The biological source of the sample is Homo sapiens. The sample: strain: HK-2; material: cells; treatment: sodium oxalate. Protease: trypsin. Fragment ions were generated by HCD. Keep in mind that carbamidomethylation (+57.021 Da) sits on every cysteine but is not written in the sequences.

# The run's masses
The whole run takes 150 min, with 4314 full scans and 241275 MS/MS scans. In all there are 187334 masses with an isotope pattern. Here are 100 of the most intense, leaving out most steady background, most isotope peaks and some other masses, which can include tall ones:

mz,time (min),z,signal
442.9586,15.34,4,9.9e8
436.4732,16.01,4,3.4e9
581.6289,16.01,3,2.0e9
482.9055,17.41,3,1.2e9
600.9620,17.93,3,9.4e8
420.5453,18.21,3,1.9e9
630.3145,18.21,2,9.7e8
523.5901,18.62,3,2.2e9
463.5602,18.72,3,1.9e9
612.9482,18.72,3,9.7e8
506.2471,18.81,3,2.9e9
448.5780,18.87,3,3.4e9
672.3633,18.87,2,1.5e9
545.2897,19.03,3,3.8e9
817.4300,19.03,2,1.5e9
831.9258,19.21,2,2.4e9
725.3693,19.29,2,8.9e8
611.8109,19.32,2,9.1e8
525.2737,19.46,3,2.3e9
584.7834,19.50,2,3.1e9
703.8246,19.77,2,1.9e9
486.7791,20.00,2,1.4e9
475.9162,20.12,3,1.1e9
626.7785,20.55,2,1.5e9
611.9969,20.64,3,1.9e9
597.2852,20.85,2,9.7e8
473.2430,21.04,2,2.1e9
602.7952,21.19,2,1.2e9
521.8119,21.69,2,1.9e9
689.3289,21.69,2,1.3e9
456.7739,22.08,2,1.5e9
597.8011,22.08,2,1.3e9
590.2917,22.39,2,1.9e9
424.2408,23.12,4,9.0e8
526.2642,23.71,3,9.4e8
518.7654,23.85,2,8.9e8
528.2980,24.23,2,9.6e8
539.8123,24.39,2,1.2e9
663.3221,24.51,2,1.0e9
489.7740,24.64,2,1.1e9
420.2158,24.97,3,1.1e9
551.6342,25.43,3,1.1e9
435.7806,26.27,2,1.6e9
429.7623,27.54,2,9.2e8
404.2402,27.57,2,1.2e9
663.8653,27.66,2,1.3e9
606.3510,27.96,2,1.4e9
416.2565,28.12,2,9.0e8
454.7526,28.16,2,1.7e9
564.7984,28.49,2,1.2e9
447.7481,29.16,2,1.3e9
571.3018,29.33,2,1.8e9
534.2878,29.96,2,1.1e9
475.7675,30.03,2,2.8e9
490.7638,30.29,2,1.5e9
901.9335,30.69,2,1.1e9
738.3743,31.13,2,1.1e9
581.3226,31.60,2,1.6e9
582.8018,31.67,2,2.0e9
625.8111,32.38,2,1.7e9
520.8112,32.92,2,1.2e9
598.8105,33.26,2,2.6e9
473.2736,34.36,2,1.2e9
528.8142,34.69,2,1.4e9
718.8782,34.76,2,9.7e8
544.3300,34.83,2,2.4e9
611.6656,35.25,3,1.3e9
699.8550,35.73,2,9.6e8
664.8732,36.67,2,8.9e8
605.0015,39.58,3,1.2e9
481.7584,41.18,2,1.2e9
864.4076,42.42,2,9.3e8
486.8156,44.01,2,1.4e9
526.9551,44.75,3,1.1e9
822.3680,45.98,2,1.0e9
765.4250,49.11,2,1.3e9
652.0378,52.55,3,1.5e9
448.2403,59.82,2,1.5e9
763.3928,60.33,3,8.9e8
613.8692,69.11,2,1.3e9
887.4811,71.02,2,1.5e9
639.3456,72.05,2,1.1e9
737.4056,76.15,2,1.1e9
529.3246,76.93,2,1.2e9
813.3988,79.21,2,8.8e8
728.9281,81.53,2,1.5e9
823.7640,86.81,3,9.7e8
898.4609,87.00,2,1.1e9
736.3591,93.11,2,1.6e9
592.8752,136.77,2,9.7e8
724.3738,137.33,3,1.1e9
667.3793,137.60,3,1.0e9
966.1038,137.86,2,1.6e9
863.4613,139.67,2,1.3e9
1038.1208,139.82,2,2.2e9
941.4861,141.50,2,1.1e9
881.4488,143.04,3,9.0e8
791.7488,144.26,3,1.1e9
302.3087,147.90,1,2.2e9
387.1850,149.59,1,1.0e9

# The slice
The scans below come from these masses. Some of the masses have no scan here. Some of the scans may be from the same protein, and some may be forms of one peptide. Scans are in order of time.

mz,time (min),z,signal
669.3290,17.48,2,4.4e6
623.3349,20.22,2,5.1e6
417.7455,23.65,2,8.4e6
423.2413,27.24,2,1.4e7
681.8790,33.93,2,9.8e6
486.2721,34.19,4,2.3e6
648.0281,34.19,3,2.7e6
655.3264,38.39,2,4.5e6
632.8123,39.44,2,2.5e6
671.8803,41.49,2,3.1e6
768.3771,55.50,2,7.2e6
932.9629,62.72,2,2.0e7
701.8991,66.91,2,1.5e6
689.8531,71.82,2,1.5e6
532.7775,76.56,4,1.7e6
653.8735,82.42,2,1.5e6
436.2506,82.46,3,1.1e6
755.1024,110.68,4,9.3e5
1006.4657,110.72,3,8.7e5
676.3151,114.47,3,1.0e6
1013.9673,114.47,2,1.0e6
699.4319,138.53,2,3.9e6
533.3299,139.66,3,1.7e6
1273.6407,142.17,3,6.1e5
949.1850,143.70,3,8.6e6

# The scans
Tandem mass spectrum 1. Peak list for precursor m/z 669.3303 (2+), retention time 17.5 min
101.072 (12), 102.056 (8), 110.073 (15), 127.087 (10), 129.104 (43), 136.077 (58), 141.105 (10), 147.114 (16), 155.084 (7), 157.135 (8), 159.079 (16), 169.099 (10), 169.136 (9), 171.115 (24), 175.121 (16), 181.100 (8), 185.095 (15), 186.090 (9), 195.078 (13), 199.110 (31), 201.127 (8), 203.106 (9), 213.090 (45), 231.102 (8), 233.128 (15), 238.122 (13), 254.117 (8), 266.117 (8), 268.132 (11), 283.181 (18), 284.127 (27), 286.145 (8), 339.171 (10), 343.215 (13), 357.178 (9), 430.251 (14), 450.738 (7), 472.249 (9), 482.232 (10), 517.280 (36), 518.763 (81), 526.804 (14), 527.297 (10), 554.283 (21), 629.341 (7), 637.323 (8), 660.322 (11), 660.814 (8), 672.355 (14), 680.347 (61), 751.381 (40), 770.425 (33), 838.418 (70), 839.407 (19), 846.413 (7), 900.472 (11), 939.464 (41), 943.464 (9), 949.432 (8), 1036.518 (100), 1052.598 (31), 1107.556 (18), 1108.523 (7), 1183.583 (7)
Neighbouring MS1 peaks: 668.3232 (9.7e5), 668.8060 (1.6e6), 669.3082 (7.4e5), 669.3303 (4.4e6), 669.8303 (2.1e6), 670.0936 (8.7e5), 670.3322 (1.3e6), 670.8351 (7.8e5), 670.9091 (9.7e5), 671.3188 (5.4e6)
Identified fragments:
175.121  y1 +R
343.215  y3 +PA
430.251  y4 +S
517.280  y5 +S
680.347  y6 +Y
751.381  y7 +A
838.418  y8 +S
939.464  y9 +T
1036.518  y10 +P
518.763  y10(2+)
1107.556  y11 +A
554.283  y11(2+)
231.102  b2 +ET
213.090  b2-H2O
284.127  b3-H2O
482.232  b5-H2O
102.056  a1
203.106  a2
660.322  precursor-H2O(2+)
660.814  precursor-NH3(2+)
141.105  int AP-CO
159.079  int SA
169.099  int AP
171.115  int PT-CO
181.100  int PT-H2O
185.095  int SP
199.110  int PT
268.132  int PTS-H2O
286.145  int PTS
136.077  Imm-Y
Sequences that fit:
  ETAPTSAYSSPAR | 99%

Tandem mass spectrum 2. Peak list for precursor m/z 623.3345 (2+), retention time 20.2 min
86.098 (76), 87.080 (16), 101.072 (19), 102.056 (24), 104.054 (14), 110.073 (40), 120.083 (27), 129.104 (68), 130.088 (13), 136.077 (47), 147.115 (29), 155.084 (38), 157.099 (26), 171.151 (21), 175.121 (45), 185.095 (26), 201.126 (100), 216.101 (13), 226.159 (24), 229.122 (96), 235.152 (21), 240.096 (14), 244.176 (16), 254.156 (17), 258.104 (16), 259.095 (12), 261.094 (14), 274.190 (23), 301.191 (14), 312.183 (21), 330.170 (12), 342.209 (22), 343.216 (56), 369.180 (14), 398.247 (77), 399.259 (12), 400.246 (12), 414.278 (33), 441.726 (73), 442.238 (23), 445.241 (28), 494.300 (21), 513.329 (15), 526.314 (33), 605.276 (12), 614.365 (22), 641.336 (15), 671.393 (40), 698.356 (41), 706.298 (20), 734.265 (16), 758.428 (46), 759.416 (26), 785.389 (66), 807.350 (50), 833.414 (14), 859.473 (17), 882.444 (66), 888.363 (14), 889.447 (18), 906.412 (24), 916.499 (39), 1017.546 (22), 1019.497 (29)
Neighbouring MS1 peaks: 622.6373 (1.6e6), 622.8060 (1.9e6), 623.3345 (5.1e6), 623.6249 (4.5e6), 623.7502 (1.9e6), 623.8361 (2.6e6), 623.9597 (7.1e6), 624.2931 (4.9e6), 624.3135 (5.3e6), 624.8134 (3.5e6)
Identified fragments:
175.121  y1 +R
343.216  y3 +PA
614.365  y6 +TAV
671.393  y7 +G
758.428  y8 +S
859.473  y9 +T
916.499  y10 +G
1017.546  y11 +T
229.122  b2 +DL
330.170  b3 +T
369.180  b4-H2O
201.126  a2
86.098  Imm-L/I
Sequences that fit:
  DLTGTSGTAVPAR | 99%

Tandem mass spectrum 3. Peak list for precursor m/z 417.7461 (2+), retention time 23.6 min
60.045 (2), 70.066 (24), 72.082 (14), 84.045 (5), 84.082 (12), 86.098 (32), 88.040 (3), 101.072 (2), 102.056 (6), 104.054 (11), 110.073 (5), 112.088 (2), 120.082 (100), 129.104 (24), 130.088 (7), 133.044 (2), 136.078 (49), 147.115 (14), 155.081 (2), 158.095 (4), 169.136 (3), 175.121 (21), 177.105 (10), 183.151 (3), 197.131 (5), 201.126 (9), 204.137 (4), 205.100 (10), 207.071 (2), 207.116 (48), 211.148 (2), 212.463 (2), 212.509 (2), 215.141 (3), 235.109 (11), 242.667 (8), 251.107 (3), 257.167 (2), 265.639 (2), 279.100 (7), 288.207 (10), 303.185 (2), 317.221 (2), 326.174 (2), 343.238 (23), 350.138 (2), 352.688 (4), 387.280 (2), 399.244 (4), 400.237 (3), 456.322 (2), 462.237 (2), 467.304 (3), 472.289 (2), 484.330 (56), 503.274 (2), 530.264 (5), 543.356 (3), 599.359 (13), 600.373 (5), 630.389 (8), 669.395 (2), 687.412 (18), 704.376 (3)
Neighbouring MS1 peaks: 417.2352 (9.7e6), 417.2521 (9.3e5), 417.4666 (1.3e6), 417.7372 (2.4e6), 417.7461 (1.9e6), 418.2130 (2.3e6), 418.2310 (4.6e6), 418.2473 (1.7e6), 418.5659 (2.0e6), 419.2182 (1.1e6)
Identified fragments:
147.115  y1 +K
343.238  y3 +PV
456.322  y4 +L
543.356  y5 +S
630.389  y6 +S
687.412  y7 +G
205.100  b2 +FG
129.104  y1-H2O
130.088  y1-NH3
669.395  y7-H2O
177.105  a2
169.136  int PV-CO
183.151  int LP-CO
197.131  int PV
201.126  int SL
211.148  int LP
60.045  Imm-S
70.066  Imm-P
72.082  Imm-V
84.082  Imm-K-NH3
86.098  Imm-L/I
120.082  Imm-F
Sequences that fit:
  FGSSLPVK | 99%

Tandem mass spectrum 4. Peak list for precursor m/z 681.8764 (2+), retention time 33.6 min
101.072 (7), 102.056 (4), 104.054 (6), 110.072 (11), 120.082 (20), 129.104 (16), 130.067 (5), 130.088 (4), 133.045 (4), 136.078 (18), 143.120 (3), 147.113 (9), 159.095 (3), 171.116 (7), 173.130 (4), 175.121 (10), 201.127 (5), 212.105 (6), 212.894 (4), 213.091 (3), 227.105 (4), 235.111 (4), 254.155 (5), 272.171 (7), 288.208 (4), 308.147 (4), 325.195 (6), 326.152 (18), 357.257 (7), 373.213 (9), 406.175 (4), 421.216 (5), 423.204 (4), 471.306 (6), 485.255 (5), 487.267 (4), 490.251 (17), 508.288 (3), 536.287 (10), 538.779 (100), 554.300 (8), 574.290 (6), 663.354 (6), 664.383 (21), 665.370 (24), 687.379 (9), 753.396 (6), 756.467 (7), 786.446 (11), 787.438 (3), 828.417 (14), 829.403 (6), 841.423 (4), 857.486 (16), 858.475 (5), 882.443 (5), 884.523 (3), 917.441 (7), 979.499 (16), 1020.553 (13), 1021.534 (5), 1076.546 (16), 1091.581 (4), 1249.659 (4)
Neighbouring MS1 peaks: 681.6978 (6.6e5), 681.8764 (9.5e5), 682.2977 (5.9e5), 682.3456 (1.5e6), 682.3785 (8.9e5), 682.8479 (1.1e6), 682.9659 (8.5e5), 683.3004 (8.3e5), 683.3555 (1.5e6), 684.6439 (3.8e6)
Identified fragments:
147.113  y1 +K
373.213  y3 +PE
574.290  y5 +SN
687.379  y6 +L
786.446  y7 +V
857.486  y8 +A
1020.553  y9 +Y
1091.581  y10 +A
1249.659  y12 +GT
171.116  b2 +IG
129.104  y1-H2O
130.088  y1-NH3
254.155  b3-H2O
325.195  b4-H2O
858.475  b9-H2O
143.120  a2
102.056  Imm-E
136.078  Imm-Y
Sequences that fit:
  IGTAYAVLSNPEK | 99%

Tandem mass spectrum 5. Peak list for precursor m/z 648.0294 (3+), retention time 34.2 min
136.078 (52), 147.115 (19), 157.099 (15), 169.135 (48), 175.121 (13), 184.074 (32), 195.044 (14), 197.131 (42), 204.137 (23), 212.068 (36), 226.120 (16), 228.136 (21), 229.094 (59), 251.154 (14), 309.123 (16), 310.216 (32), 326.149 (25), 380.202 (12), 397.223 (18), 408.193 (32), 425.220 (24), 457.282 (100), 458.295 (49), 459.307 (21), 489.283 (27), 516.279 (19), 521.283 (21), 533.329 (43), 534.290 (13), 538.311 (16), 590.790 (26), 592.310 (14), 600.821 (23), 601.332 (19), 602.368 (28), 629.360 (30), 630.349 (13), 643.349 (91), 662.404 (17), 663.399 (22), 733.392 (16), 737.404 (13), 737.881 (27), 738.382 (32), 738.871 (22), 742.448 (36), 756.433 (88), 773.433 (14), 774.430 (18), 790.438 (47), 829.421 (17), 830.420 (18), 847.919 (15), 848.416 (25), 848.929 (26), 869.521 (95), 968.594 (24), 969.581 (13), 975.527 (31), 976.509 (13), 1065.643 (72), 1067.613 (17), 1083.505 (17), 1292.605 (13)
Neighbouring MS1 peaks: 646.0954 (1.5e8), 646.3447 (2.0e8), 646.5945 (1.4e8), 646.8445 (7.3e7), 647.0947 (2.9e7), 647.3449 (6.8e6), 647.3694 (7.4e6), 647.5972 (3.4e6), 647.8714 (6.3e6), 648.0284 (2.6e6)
Identified fragments:
175.121  y1 +R
489.283  y5
602.368  y6 +L
790.438  y8 +GM
975.527  y10 +GQ
600.821  y12(2+) +PQ
251.154  b2 +IH
516.279  b4 +QH
629.360  b5 +I
742.448  b6 +L
592.310  y12-NH3(2+)
773.433  y15-H2O(2+)
Sequences that fit:
  IHQHILPQGQGMLSGIGR | 90%

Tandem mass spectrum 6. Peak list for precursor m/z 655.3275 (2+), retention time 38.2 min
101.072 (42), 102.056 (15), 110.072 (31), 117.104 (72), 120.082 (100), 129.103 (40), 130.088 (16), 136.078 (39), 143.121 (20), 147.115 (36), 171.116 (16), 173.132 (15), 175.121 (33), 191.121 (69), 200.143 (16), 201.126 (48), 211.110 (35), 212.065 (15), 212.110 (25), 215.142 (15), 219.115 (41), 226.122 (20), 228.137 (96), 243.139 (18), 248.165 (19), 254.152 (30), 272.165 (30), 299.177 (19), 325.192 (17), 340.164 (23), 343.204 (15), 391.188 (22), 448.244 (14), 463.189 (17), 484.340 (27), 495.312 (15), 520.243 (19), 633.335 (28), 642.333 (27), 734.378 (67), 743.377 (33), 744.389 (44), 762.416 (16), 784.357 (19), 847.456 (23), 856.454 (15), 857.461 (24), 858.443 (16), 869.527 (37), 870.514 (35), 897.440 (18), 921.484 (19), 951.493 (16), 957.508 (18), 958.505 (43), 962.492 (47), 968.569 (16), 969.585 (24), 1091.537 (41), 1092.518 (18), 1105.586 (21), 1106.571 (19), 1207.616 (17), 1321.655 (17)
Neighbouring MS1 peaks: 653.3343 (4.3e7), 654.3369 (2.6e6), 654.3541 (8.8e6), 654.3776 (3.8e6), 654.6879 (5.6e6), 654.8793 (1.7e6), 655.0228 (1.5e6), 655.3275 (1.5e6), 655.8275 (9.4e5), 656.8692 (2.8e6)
Identified fragments:
175.121  y1 +R
520.243  y4 +ESE
633.335  y5 +L
734.378  y6 +T
847.456  y7 +I
962.492  y8 +D
1091.537  y9 +E
219.115  b2 +AF
463.189  b4 +ED
191.121  a2
102.056  Imm-E
120.082  Imm-F
Sequences that fit:
  AFEDITLESER | 99%

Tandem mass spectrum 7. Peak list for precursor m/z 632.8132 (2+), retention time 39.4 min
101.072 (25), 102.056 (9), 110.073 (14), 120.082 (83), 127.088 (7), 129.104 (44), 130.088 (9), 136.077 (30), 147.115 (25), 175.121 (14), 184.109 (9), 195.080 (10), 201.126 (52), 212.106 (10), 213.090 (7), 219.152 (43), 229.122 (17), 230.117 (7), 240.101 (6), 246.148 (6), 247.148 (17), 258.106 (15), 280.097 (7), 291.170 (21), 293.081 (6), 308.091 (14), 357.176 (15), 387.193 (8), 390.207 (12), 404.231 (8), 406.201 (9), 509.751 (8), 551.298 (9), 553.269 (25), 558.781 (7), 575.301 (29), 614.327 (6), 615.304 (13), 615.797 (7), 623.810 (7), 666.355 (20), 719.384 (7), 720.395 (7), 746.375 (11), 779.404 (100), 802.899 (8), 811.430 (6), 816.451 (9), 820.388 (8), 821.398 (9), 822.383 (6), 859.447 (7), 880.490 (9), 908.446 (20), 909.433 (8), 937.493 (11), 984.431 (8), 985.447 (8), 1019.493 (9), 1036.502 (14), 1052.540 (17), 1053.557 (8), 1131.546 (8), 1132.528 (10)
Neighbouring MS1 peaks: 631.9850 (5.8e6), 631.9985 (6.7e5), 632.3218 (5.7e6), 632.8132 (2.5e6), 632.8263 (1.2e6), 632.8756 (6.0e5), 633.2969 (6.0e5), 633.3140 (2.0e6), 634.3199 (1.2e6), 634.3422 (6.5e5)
Identified fragments:
175.121  y1 +R
404.231  y4 +SAA
551.298  y5 +F
779.404  y7 +PM
390.207  y7(2+)
908.446  y8 +E
1036.502  y9 +Q
575.301  y10(2+) +I
229.122  b2 +DI
357.176  b3 +Q
1019.493  y9-NH3
509.751  y9-H2O(2+)
201.126  a2
623.810  precursor-H2O(2+)
212.106  int SAA-H2O
230.117  int SAA
101.072  Imm-Q
102.056  Imm-E
120.082  Imm-F
Sequences that fit:
  DIQEPMFSAAR | 99%

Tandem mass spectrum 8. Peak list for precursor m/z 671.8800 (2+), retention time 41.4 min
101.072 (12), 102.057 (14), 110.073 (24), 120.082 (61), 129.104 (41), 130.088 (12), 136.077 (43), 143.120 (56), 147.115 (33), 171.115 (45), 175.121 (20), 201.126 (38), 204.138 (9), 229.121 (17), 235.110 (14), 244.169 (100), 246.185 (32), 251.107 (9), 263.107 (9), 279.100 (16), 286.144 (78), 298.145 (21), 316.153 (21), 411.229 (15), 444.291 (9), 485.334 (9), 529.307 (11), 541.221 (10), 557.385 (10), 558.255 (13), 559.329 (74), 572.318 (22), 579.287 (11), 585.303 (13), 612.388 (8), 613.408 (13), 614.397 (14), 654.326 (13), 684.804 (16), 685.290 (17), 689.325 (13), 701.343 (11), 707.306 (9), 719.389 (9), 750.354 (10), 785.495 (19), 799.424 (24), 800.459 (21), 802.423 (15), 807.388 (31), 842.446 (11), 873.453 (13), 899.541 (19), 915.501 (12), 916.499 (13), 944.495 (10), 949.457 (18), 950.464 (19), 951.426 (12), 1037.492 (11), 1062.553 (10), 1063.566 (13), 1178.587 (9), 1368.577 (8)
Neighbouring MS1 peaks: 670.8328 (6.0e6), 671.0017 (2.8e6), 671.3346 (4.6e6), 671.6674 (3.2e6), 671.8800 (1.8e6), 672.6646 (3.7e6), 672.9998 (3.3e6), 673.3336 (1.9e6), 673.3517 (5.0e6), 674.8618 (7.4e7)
Identified fragments:
175.121  y1 +R
559.329  y5
785.495  y7 +II
899.541  y8 +N
201.126  b2 +IS
316.153  b3 +D
558.255  b5 +QN
298.145  b3-H2O
101.072  Imm-Q
Sequences that fit:
  ISDQNIIPSVTR | 99%

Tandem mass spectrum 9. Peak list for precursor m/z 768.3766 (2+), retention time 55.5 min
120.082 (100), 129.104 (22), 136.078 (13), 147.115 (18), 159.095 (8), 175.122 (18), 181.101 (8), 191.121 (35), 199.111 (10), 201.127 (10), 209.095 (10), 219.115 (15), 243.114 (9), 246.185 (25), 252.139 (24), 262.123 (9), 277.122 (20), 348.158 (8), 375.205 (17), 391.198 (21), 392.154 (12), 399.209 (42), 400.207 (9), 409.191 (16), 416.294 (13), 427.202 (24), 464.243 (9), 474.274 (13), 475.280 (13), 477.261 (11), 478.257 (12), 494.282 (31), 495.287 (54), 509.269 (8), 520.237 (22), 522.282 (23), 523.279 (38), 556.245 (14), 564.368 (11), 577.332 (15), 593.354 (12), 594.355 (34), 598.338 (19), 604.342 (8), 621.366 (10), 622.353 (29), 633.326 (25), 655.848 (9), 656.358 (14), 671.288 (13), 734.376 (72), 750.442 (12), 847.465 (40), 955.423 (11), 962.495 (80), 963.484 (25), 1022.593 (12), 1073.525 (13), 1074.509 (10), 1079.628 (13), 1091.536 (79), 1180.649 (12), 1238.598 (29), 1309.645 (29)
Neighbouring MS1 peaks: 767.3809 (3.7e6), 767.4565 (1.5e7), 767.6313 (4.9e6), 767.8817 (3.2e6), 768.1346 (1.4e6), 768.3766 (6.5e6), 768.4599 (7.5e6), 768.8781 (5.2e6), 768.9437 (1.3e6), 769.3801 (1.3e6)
Relative to scan 6, the neutral mass is about 226.10 Da heavier. Shared peaks include that scan's y1, y4, y5, y6, y7, y8 and y9.
Identified fragments:
175.122  y1 +R
391.198  y3 +SE
520.237  y4 +E
633.326  y5 +L
734.376  y6 +T
847.465  y7 +I
962.495  y8 +D
1091.536  y9 +E
1238.598  y10 +F
1309.645  y11 +A
1073.525  y9-H2O
1074.509  y9-NH3
209.095  b2-H2O
427.202  b4-H2O
556.245  b5-H2O
671.288  b6-H2O
199.111  a2
191.121  int AF-CO
219.115  int AF
277.122  int FE
348.158  int AFE
120.082  Imm-F
Sequences that fit:
  EPAFEDITLESER | 99%

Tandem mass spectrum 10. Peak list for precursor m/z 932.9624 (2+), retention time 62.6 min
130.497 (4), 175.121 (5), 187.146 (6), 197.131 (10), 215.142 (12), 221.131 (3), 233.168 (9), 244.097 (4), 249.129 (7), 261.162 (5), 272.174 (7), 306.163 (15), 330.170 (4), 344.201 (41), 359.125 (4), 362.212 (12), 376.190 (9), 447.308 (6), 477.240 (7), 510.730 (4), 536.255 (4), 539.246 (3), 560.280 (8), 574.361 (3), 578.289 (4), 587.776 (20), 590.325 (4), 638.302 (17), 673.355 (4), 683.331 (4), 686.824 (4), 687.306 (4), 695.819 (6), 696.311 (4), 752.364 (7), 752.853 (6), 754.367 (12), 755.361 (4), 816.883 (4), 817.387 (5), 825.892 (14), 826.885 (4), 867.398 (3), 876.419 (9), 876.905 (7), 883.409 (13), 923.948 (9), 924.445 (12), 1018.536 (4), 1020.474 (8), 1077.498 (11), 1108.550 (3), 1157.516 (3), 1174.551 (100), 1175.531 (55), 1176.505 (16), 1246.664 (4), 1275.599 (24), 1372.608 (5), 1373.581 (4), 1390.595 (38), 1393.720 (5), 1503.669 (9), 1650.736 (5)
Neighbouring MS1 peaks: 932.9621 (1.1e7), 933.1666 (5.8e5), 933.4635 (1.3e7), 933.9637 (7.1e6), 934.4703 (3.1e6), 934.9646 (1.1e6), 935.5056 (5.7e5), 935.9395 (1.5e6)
Identified fragments:
175.121  y1 +R
306.163  y2 +M
560.280  y9(2+)
883.409  b9
867.398  y15-NH3(2+)
923.948  precursor-H2O(2+)
924.445  precursor-NH3(2+)
Sequences that fit:
  GGFPSSNVHVYSNGRMR | 55%

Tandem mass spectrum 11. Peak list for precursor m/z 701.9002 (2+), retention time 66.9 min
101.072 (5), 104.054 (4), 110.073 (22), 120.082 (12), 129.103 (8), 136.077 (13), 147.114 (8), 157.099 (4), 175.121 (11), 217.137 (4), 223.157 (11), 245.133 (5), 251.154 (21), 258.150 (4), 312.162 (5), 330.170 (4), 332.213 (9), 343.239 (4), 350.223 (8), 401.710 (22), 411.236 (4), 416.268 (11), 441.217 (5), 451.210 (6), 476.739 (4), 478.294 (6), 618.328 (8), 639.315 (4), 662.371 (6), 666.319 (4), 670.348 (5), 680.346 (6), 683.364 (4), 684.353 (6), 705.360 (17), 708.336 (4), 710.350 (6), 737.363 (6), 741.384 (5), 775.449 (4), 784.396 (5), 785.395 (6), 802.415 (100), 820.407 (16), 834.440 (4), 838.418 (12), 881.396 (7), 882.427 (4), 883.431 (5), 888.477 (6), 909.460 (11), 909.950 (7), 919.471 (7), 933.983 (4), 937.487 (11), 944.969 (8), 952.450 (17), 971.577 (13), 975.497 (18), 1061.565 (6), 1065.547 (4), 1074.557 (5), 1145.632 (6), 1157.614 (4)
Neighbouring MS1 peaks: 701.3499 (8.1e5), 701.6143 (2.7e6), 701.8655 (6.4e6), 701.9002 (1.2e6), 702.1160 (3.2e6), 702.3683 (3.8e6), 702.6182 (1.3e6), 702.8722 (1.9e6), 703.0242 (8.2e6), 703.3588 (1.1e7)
Identified fragments:
175.121  y1 +R
662.371  y6
775.449  y7 +L
971.577  y9 +PV
1145.632  y11 +SS
258.150  b3 +SAV
888.477  b9
975.497  b10 +S
411.236  y4-NH3
120.082  Imm-F
Sequences that fit:
  SAVSSPVLFSPVGR | 70%

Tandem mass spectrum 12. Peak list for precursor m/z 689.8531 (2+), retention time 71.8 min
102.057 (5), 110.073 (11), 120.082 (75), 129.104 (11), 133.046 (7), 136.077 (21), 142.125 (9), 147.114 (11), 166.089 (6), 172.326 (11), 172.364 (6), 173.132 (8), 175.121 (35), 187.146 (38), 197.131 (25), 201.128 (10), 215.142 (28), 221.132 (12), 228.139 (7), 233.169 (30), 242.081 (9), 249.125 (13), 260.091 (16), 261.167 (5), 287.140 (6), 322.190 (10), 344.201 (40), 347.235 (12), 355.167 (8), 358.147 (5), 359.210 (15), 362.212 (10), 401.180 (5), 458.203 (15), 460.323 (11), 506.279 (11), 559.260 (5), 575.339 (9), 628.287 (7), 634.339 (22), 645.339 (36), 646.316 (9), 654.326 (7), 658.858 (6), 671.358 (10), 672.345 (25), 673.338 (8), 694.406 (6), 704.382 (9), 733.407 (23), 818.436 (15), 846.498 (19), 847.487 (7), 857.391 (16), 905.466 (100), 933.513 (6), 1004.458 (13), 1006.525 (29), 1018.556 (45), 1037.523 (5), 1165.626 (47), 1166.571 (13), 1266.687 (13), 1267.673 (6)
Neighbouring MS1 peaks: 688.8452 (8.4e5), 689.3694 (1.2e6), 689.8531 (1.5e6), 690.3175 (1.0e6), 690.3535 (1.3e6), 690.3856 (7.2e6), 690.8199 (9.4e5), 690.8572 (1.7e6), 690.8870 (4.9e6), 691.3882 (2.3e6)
Identified fragments:
175.121  y1 +R
359.210  y3 +PS
506.279  y4 +F
634.339  y5 +Q
733.407  y6 +V
846.498  y7 +L
1006.525  y8 +C
260.091  b3 +DGS
242.081  b3-H2O
355.167  b4-H2O
628.287  b6-H2O
120.082  Imm-F
133.046  Imm-C(cam)
Sequences that fit:
  DGSLCLVQFPSR | 99%

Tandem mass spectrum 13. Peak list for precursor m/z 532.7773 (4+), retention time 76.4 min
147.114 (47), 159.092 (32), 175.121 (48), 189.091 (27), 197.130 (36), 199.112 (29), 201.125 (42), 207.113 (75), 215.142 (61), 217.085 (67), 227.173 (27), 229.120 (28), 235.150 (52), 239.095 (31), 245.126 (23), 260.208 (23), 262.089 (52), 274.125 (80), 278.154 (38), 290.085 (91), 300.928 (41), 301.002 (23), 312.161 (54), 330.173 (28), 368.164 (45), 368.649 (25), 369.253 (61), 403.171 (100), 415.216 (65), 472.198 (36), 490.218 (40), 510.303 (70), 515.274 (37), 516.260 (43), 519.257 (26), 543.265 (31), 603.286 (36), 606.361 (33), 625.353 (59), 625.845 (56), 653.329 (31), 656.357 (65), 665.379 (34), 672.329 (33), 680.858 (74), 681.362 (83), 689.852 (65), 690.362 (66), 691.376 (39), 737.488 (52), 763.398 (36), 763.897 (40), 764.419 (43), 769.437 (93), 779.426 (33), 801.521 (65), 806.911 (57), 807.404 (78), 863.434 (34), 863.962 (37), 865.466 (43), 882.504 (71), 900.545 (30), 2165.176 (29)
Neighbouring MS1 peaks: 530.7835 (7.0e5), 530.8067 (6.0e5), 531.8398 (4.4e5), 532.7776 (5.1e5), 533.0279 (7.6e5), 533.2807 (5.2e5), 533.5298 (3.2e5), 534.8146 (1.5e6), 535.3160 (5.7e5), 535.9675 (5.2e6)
Identified fragments:
147.114  y1 +K
278.154  y2 +M
415.216  y3 +H
543.265  y4 +Q
656.357  y5 +L
769.437  y6 +L
510.303  y8(2+) +HI
689.852  y11(2+) +ETE
763.398  y12(2+) +F
806.911  y13(2+) +S
672.329  y16(3+) +CEL
274.125  b2 +IC
403.171  b3 +E
603.286  b5 +LS
680.858  y11-H2O(2+)
681.362  y11-H2O(2+) 13C
763.897  y12(2+) 13C
Sequences that fit:
  ICELSFETEHILLQHMK | 99%

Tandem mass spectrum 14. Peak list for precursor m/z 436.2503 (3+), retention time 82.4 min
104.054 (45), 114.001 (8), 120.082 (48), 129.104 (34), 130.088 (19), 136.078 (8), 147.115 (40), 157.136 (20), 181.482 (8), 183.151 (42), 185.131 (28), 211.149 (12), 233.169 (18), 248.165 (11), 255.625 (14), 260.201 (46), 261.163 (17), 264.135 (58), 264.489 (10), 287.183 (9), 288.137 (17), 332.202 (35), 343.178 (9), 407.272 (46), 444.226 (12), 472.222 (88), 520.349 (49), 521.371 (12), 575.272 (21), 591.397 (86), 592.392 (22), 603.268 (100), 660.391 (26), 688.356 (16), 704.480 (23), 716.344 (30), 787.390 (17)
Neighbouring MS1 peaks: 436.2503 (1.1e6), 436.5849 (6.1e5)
Identified fragments:
147.115  y1 +K
260.201  y2 +L
407.272  y3 +F
520.349  y4 +L
591.397  y5 +A
704.480  y6 +L
343.178  b3 +GRE
472.222  b4 +E
603.268  b5 +M
716.344  b6 +L
787.390  b7 +A
129.104  y1-H2O
130.088  y1-NH3
444.226  a4
575.272  a5
688.356  a6
157.136  int LA-CO
185.131  int LA
233.169  int LF-CO
261.163  int LF
332.202  int ALF
104.054  Imm-M
120.082  Imm-F
Sequences that fit:
  GREEMLALFLK | 99%

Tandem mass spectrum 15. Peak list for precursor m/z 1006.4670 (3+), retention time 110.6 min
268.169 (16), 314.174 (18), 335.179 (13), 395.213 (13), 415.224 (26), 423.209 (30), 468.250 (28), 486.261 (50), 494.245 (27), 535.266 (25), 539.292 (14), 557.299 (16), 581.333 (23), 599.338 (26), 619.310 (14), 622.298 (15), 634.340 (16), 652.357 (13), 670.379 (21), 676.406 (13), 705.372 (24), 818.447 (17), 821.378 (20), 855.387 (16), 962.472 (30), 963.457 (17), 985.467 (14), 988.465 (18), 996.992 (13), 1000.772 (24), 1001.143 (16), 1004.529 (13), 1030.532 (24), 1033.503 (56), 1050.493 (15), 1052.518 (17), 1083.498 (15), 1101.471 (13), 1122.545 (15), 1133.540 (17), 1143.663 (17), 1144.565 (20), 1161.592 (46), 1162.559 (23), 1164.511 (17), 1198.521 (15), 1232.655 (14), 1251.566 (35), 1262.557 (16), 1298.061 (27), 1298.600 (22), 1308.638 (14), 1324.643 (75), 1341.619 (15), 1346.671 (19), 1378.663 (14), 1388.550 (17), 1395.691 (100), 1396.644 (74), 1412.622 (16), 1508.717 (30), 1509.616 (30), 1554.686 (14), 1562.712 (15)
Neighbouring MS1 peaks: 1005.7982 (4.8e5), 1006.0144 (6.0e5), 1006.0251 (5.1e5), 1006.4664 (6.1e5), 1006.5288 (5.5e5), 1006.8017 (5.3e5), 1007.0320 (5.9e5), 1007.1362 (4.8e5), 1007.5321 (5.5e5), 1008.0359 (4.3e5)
Identified fragments:
619.310  y5
821.378  y7 +SD
1164.511  y10 +DLD
1251.566  y11 +S
855.387  y15(2+)
1083.498  y19(2+)
1198.521  y21(2+) +MV
1262.557  y22(2+) +Q
1298.061  y23(2+) +A
423.209  b4
494.245  b5 +A
622.298  b6 +Q
1308.638  b12
1000.772  precursor-NH3(3+)
Sequences that fit:
  DLGHAQMVVDELFSSHSDLDSDSELDR | 90%

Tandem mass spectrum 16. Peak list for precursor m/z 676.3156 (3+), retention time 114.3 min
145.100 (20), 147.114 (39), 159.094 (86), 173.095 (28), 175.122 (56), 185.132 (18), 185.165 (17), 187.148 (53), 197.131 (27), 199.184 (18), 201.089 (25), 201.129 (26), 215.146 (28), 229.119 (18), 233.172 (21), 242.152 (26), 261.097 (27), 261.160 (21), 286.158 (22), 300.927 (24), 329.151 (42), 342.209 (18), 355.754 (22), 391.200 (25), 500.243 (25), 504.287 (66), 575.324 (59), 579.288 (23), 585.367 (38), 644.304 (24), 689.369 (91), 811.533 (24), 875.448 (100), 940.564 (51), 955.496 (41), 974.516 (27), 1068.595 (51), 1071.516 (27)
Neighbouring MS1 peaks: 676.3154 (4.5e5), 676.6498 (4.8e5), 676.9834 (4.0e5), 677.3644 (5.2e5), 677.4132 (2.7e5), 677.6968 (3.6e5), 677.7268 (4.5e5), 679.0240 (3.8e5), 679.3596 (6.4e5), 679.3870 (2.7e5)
Identified fragments:
175.122  y1 +R
391.200  y3 +SE
504.287  y4 +I
575.324  y5 +A
689.369  y6 +N
875.448  y7 +W
974.516  y8 +V
201.089  b2 +AE
329.151  b3 +Q
286.158  y2-H2O
173.095  a2
185.132  int AI
159.094  Imm-W
Sequences that fit:
  AEQMFGEMEVWNAISER | 99%

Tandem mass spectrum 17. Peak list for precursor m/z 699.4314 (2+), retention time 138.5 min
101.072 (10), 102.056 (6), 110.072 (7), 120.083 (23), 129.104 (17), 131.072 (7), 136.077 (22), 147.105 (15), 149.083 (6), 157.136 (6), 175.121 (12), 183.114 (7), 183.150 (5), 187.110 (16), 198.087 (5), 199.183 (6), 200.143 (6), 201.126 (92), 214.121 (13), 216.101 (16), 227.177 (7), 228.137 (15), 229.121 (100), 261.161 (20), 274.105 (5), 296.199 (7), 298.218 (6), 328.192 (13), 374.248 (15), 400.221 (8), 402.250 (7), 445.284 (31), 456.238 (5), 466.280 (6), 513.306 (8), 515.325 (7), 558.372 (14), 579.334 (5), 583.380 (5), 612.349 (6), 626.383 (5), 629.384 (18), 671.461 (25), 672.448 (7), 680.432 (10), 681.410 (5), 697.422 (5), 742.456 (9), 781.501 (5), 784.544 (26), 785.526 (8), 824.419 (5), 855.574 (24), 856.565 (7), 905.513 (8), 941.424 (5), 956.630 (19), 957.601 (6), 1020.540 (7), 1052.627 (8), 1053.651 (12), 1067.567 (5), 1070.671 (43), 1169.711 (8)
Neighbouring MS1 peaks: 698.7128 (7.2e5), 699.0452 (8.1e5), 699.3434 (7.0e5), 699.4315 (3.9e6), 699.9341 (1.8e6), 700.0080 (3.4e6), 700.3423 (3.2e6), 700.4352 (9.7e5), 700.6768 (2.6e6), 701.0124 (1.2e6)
Identified fragments:
261.161  y2 +NK
374.248  y3 +L
445.284  y4 +A
558.372  y5 +I
671.461  y6 +L
784.544  y7 +I
855.574  y8 +A
956.630  y9 +T
1070.671  y10 +N
229.121  b2 +DL
328.192  b3 +V
129.104  y1-H2O
1053.651  y10-NH3
201.126  a2
199.183  int IL-CO
200.143  int LN-CO
214.121  int VN
216.101  int NT
227.177  int IL
228.137  int LN
298.218  int AIL
Sequences that fit:
  DLVNTAILIALNK | 99%

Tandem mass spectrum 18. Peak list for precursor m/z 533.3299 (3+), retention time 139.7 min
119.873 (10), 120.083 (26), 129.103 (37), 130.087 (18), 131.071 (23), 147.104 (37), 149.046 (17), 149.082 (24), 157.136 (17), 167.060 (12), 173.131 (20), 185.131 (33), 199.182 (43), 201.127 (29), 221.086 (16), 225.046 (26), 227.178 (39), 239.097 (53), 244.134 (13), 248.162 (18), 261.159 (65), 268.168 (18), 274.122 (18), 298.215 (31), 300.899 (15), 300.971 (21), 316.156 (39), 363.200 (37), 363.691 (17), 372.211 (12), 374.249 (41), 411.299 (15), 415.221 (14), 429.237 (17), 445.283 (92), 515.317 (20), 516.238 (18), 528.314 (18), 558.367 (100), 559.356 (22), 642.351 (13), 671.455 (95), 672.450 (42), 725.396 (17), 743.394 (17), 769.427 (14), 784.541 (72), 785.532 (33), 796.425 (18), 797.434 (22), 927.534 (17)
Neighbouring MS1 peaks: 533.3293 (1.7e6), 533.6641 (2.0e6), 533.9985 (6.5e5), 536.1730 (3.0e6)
Compared with scan 17, this peptide measures about 200.12 Da heavier. The peaks in common include that scan's y2, y3, y4, y5, y6 and y7. Moved by the same mass: scan 17's b2 to 429.237 (b4 here), b3 to 528.314 (b5 here).
Identified fragments:
261.159  y2 +NK
374.249  y3 +L
445.283  y4 +A
558.367  y5 +I
671.455  y6 +L
784.541  y7 +I
201.127  b2 +LS
316.156  b3 +D
429.237  b4 +L
528.314  b5 +V
642.351  b6 +N
743.394  b7 +T
927.534  b9 +AI
129.103  y1-H2O
130.087  y1-NH3
244.134  y2-NH3
725.396  b7-H2O
796.425  b8-H2O
173.131  a2
157.136  int AI-CO
185.131  int AI
199.182  int IL-CO
227.178  int IL
298.215  int AIL
411.299  int AILI
415.221  int SDLV
Sequences that fit:
  LSDLVNTAILIALNK | 99%

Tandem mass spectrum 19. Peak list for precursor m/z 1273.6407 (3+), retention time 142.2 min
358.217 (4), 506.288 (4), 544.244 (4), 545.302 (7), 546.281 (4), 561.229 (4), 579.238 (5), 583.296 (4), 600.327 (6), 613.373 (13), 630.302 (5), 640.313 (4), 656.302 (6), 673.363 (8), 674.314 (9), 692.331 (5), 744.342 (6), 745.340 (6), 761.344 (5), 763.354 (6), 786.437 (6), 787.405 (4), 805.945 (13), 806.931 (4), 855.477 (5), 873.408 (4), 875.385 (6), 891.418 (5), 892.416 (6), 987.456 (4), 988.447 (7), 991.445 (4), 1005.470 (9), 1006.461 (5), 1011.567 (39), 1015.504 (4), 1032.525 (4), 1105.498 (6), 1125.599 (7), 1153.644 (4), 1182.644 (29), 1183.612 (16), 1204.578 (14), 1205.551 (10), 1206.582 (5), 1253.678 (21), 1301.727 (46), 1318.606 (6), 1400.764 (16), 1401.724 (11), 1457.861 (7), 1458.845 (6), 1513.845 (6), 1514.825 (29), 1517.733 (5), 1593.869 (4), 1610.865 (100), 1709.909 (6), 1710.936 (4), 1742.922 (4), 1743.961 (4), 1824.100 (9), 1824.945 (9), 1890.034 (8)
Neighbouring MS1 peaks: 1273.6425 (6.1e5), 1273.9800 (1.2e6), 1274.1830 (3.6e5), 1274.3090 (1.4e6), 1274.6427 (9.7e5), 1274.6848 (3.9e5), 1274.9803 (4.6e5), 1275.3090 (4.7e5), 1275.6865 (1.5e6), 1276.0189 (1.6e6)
Identified fragments:
545.302  y4
673.363  y5 +Q
786.437  y6 +L
1011.567  y8 +PQ
506.288  y8(2+)
1125.599  y9 +N
1182.644  y10 +G
1253.678  y11 +A
1400.764  y12 +F
1513.845  y13 +L
1610.865  y14 +P
805.945  y14(2+)
1709.909  y15 +V
855.477  y15(2+)
579.238  b5
763.354  b7 +LA
891.418  b8 +Q
1005.470  b9 +N
583.296  y10-NH3(2+)
1593.869  y14-NH3
1183.612  y21-H2O(2+)
561.229  b5-H2O
674.314  b6-H2O
745.340  b7-H2O
873.408  b8-H2O
987.456  b9-H2O
988.447  b9-NH3
358.217  int PLF
892.416  b8 13C
Sequences that fit:
  SMMQTLAQNPDFAAQMMVNVPLFAGNPQLQEQLR | 90%

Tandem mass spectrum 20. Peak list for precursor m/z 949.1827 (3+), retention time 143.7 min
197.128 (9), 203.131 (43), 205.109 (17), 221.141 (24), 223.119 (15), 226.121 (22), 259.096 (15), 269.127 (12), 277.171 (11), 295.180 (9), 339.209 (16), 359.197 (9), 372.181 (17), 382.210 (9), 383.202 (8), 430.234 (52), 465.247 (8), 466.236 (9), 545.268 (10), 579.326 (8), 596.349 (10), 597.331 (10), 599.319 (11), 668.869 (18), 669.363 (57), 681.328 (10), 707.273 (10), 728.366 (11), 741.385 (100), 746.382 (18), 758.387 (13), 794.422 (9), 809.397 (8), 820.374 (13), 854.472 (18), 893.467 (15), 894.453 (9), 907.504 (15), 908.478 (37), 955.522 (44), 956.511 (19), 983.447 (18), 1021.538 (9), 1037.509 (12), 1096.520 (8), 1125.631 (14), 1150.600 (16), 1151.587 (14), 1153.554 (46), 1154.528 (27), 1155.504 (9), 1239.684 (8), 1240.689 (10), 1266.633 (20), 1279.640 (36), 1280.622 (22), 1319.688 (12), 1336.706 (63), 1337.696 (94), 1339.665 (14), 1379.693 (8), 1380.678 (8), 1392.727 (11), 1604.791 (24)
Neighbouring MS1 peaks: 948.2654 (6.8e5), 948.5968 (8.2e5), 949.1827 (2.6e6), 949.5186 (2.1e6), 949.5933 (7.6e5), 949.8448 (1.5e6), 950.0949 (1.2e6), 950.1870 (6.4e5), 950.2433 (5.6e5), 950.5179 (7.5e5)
Identified fragments:
707.273  y5
820.374  y6 +I
1096.520  y8 +LY
1266.633  y10 +IG
1379.693  y11 +L
1604.791  y13 +PQ
758.387  b7
1239.684  b12
1336.706  b13 +P
1319.688  b13-NH3
1240.689  b12 13C
Sequences that fit:
  QLNLSAMPVLTAPQLIGLYICEENR as its M+2 isotope | 45%

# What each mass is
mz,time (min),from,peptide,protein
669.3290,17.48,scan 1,ETAPTSAYSSPAR,HSPA12A
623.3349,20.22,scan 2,DLTGTSGTAVPAR,HSPA12A
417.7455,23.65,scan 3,FGSSLPVK,NUP133
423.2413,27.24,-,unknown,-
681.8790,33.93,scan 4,IGTAYAVLSNPEK,DNAJB12
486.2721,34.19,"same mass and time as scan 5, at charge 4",IHQHILPQGQGMLSGIGR,NUP133
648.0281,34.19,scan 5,IHQHILPQGQGMLSGIGR,NUP133
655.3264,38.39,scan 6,AFEDITLESER,PRPF40A
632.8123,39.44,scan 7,DIQEPMFSAAR,UBQLN4
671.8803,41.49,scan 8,ISDQNIIPSVTR,GIGYF2
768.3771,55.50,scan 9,EPAFEDITLESER,PRPF40A
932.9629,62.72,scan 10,GGFPSSNVHVYSNGRMR (uncertain),"DNAJB12, if the peptide is right"
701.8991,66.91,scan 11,SAVSSPVLFSPVGR (uncertain),"NUP133, if the peptide is right"
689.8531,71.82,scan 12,DGSLCLVQFPSR,SRP19
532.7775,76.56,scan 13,ICELSFETEHILLQHMK,ZNF280C
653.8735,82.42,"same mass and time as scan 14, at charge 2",GREEMLALFLK,GIGYF2
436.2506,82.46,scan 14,GREEMLALFLK,GIGYF2
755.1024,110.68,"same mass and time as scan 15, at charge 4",DLGHAQMVVDELFSSHSDLDSDSELDR,NUP133
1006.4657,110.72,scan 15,DLGHAQMVVDELFSSHSDLDSDSELDR,NUP133
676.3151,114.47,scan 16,AEQMFGEMEVWNAISER,PRPF40A
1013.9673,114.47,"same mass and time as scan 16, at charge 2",AEQMFGEMEVWNAISER,PRPF40A
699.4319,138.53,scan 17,DLVNTAILIALNK,NUP133
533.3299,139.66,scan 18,LSDLVNTAILIALNK,NUP133
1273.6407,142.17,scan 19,SMMQTLAQNPDFAAQMMVNVPLFAGNPQLQEQLR,UBQLN4
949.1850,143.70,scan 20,QLNLSAMPVLTAPQLIGLYICEENR as its M+2 isotope (only a guess),"NUP133, if the peptide is right"

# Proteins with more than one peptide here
- Scans 1 and 2: 2 peptides of Heat shock 70 kDa protein 12A (HSPA12A, O43301). These scans cover residues 14-26 and 627-639 of its 675 residues.
- Scans 3, 5, 15, 17 and 18: 5 peptides of Nuclear pore complex protein Nup133 (NUP133, Q8WUM0). These scans cover residues 84-91, 240-257, 533-559 and 660-674 of its 1156 residues. Scans 11 and 20 may belong here too.
- Scans 6, 9 and 16: 3 peptides of Pre-mRNA-processing factor 40 homolog A (PRPF40A, O75400). These scans cover residues 486-502 and 777-789 of its 957 residues.
- Scans 7 and 19: 2 peptides of Ubiquilin-4 (UBQLN4, Q9NRR5). These scans cover residues 288-298 and 408-441 of its 601 residues.
- Scans 8 and 14: 2 peptides of GRB10-interacting GYF protein 2 (GIGYF2, Q6Y7W6). These scans cover residues 44-54 and 670-681 of its 1299 residues.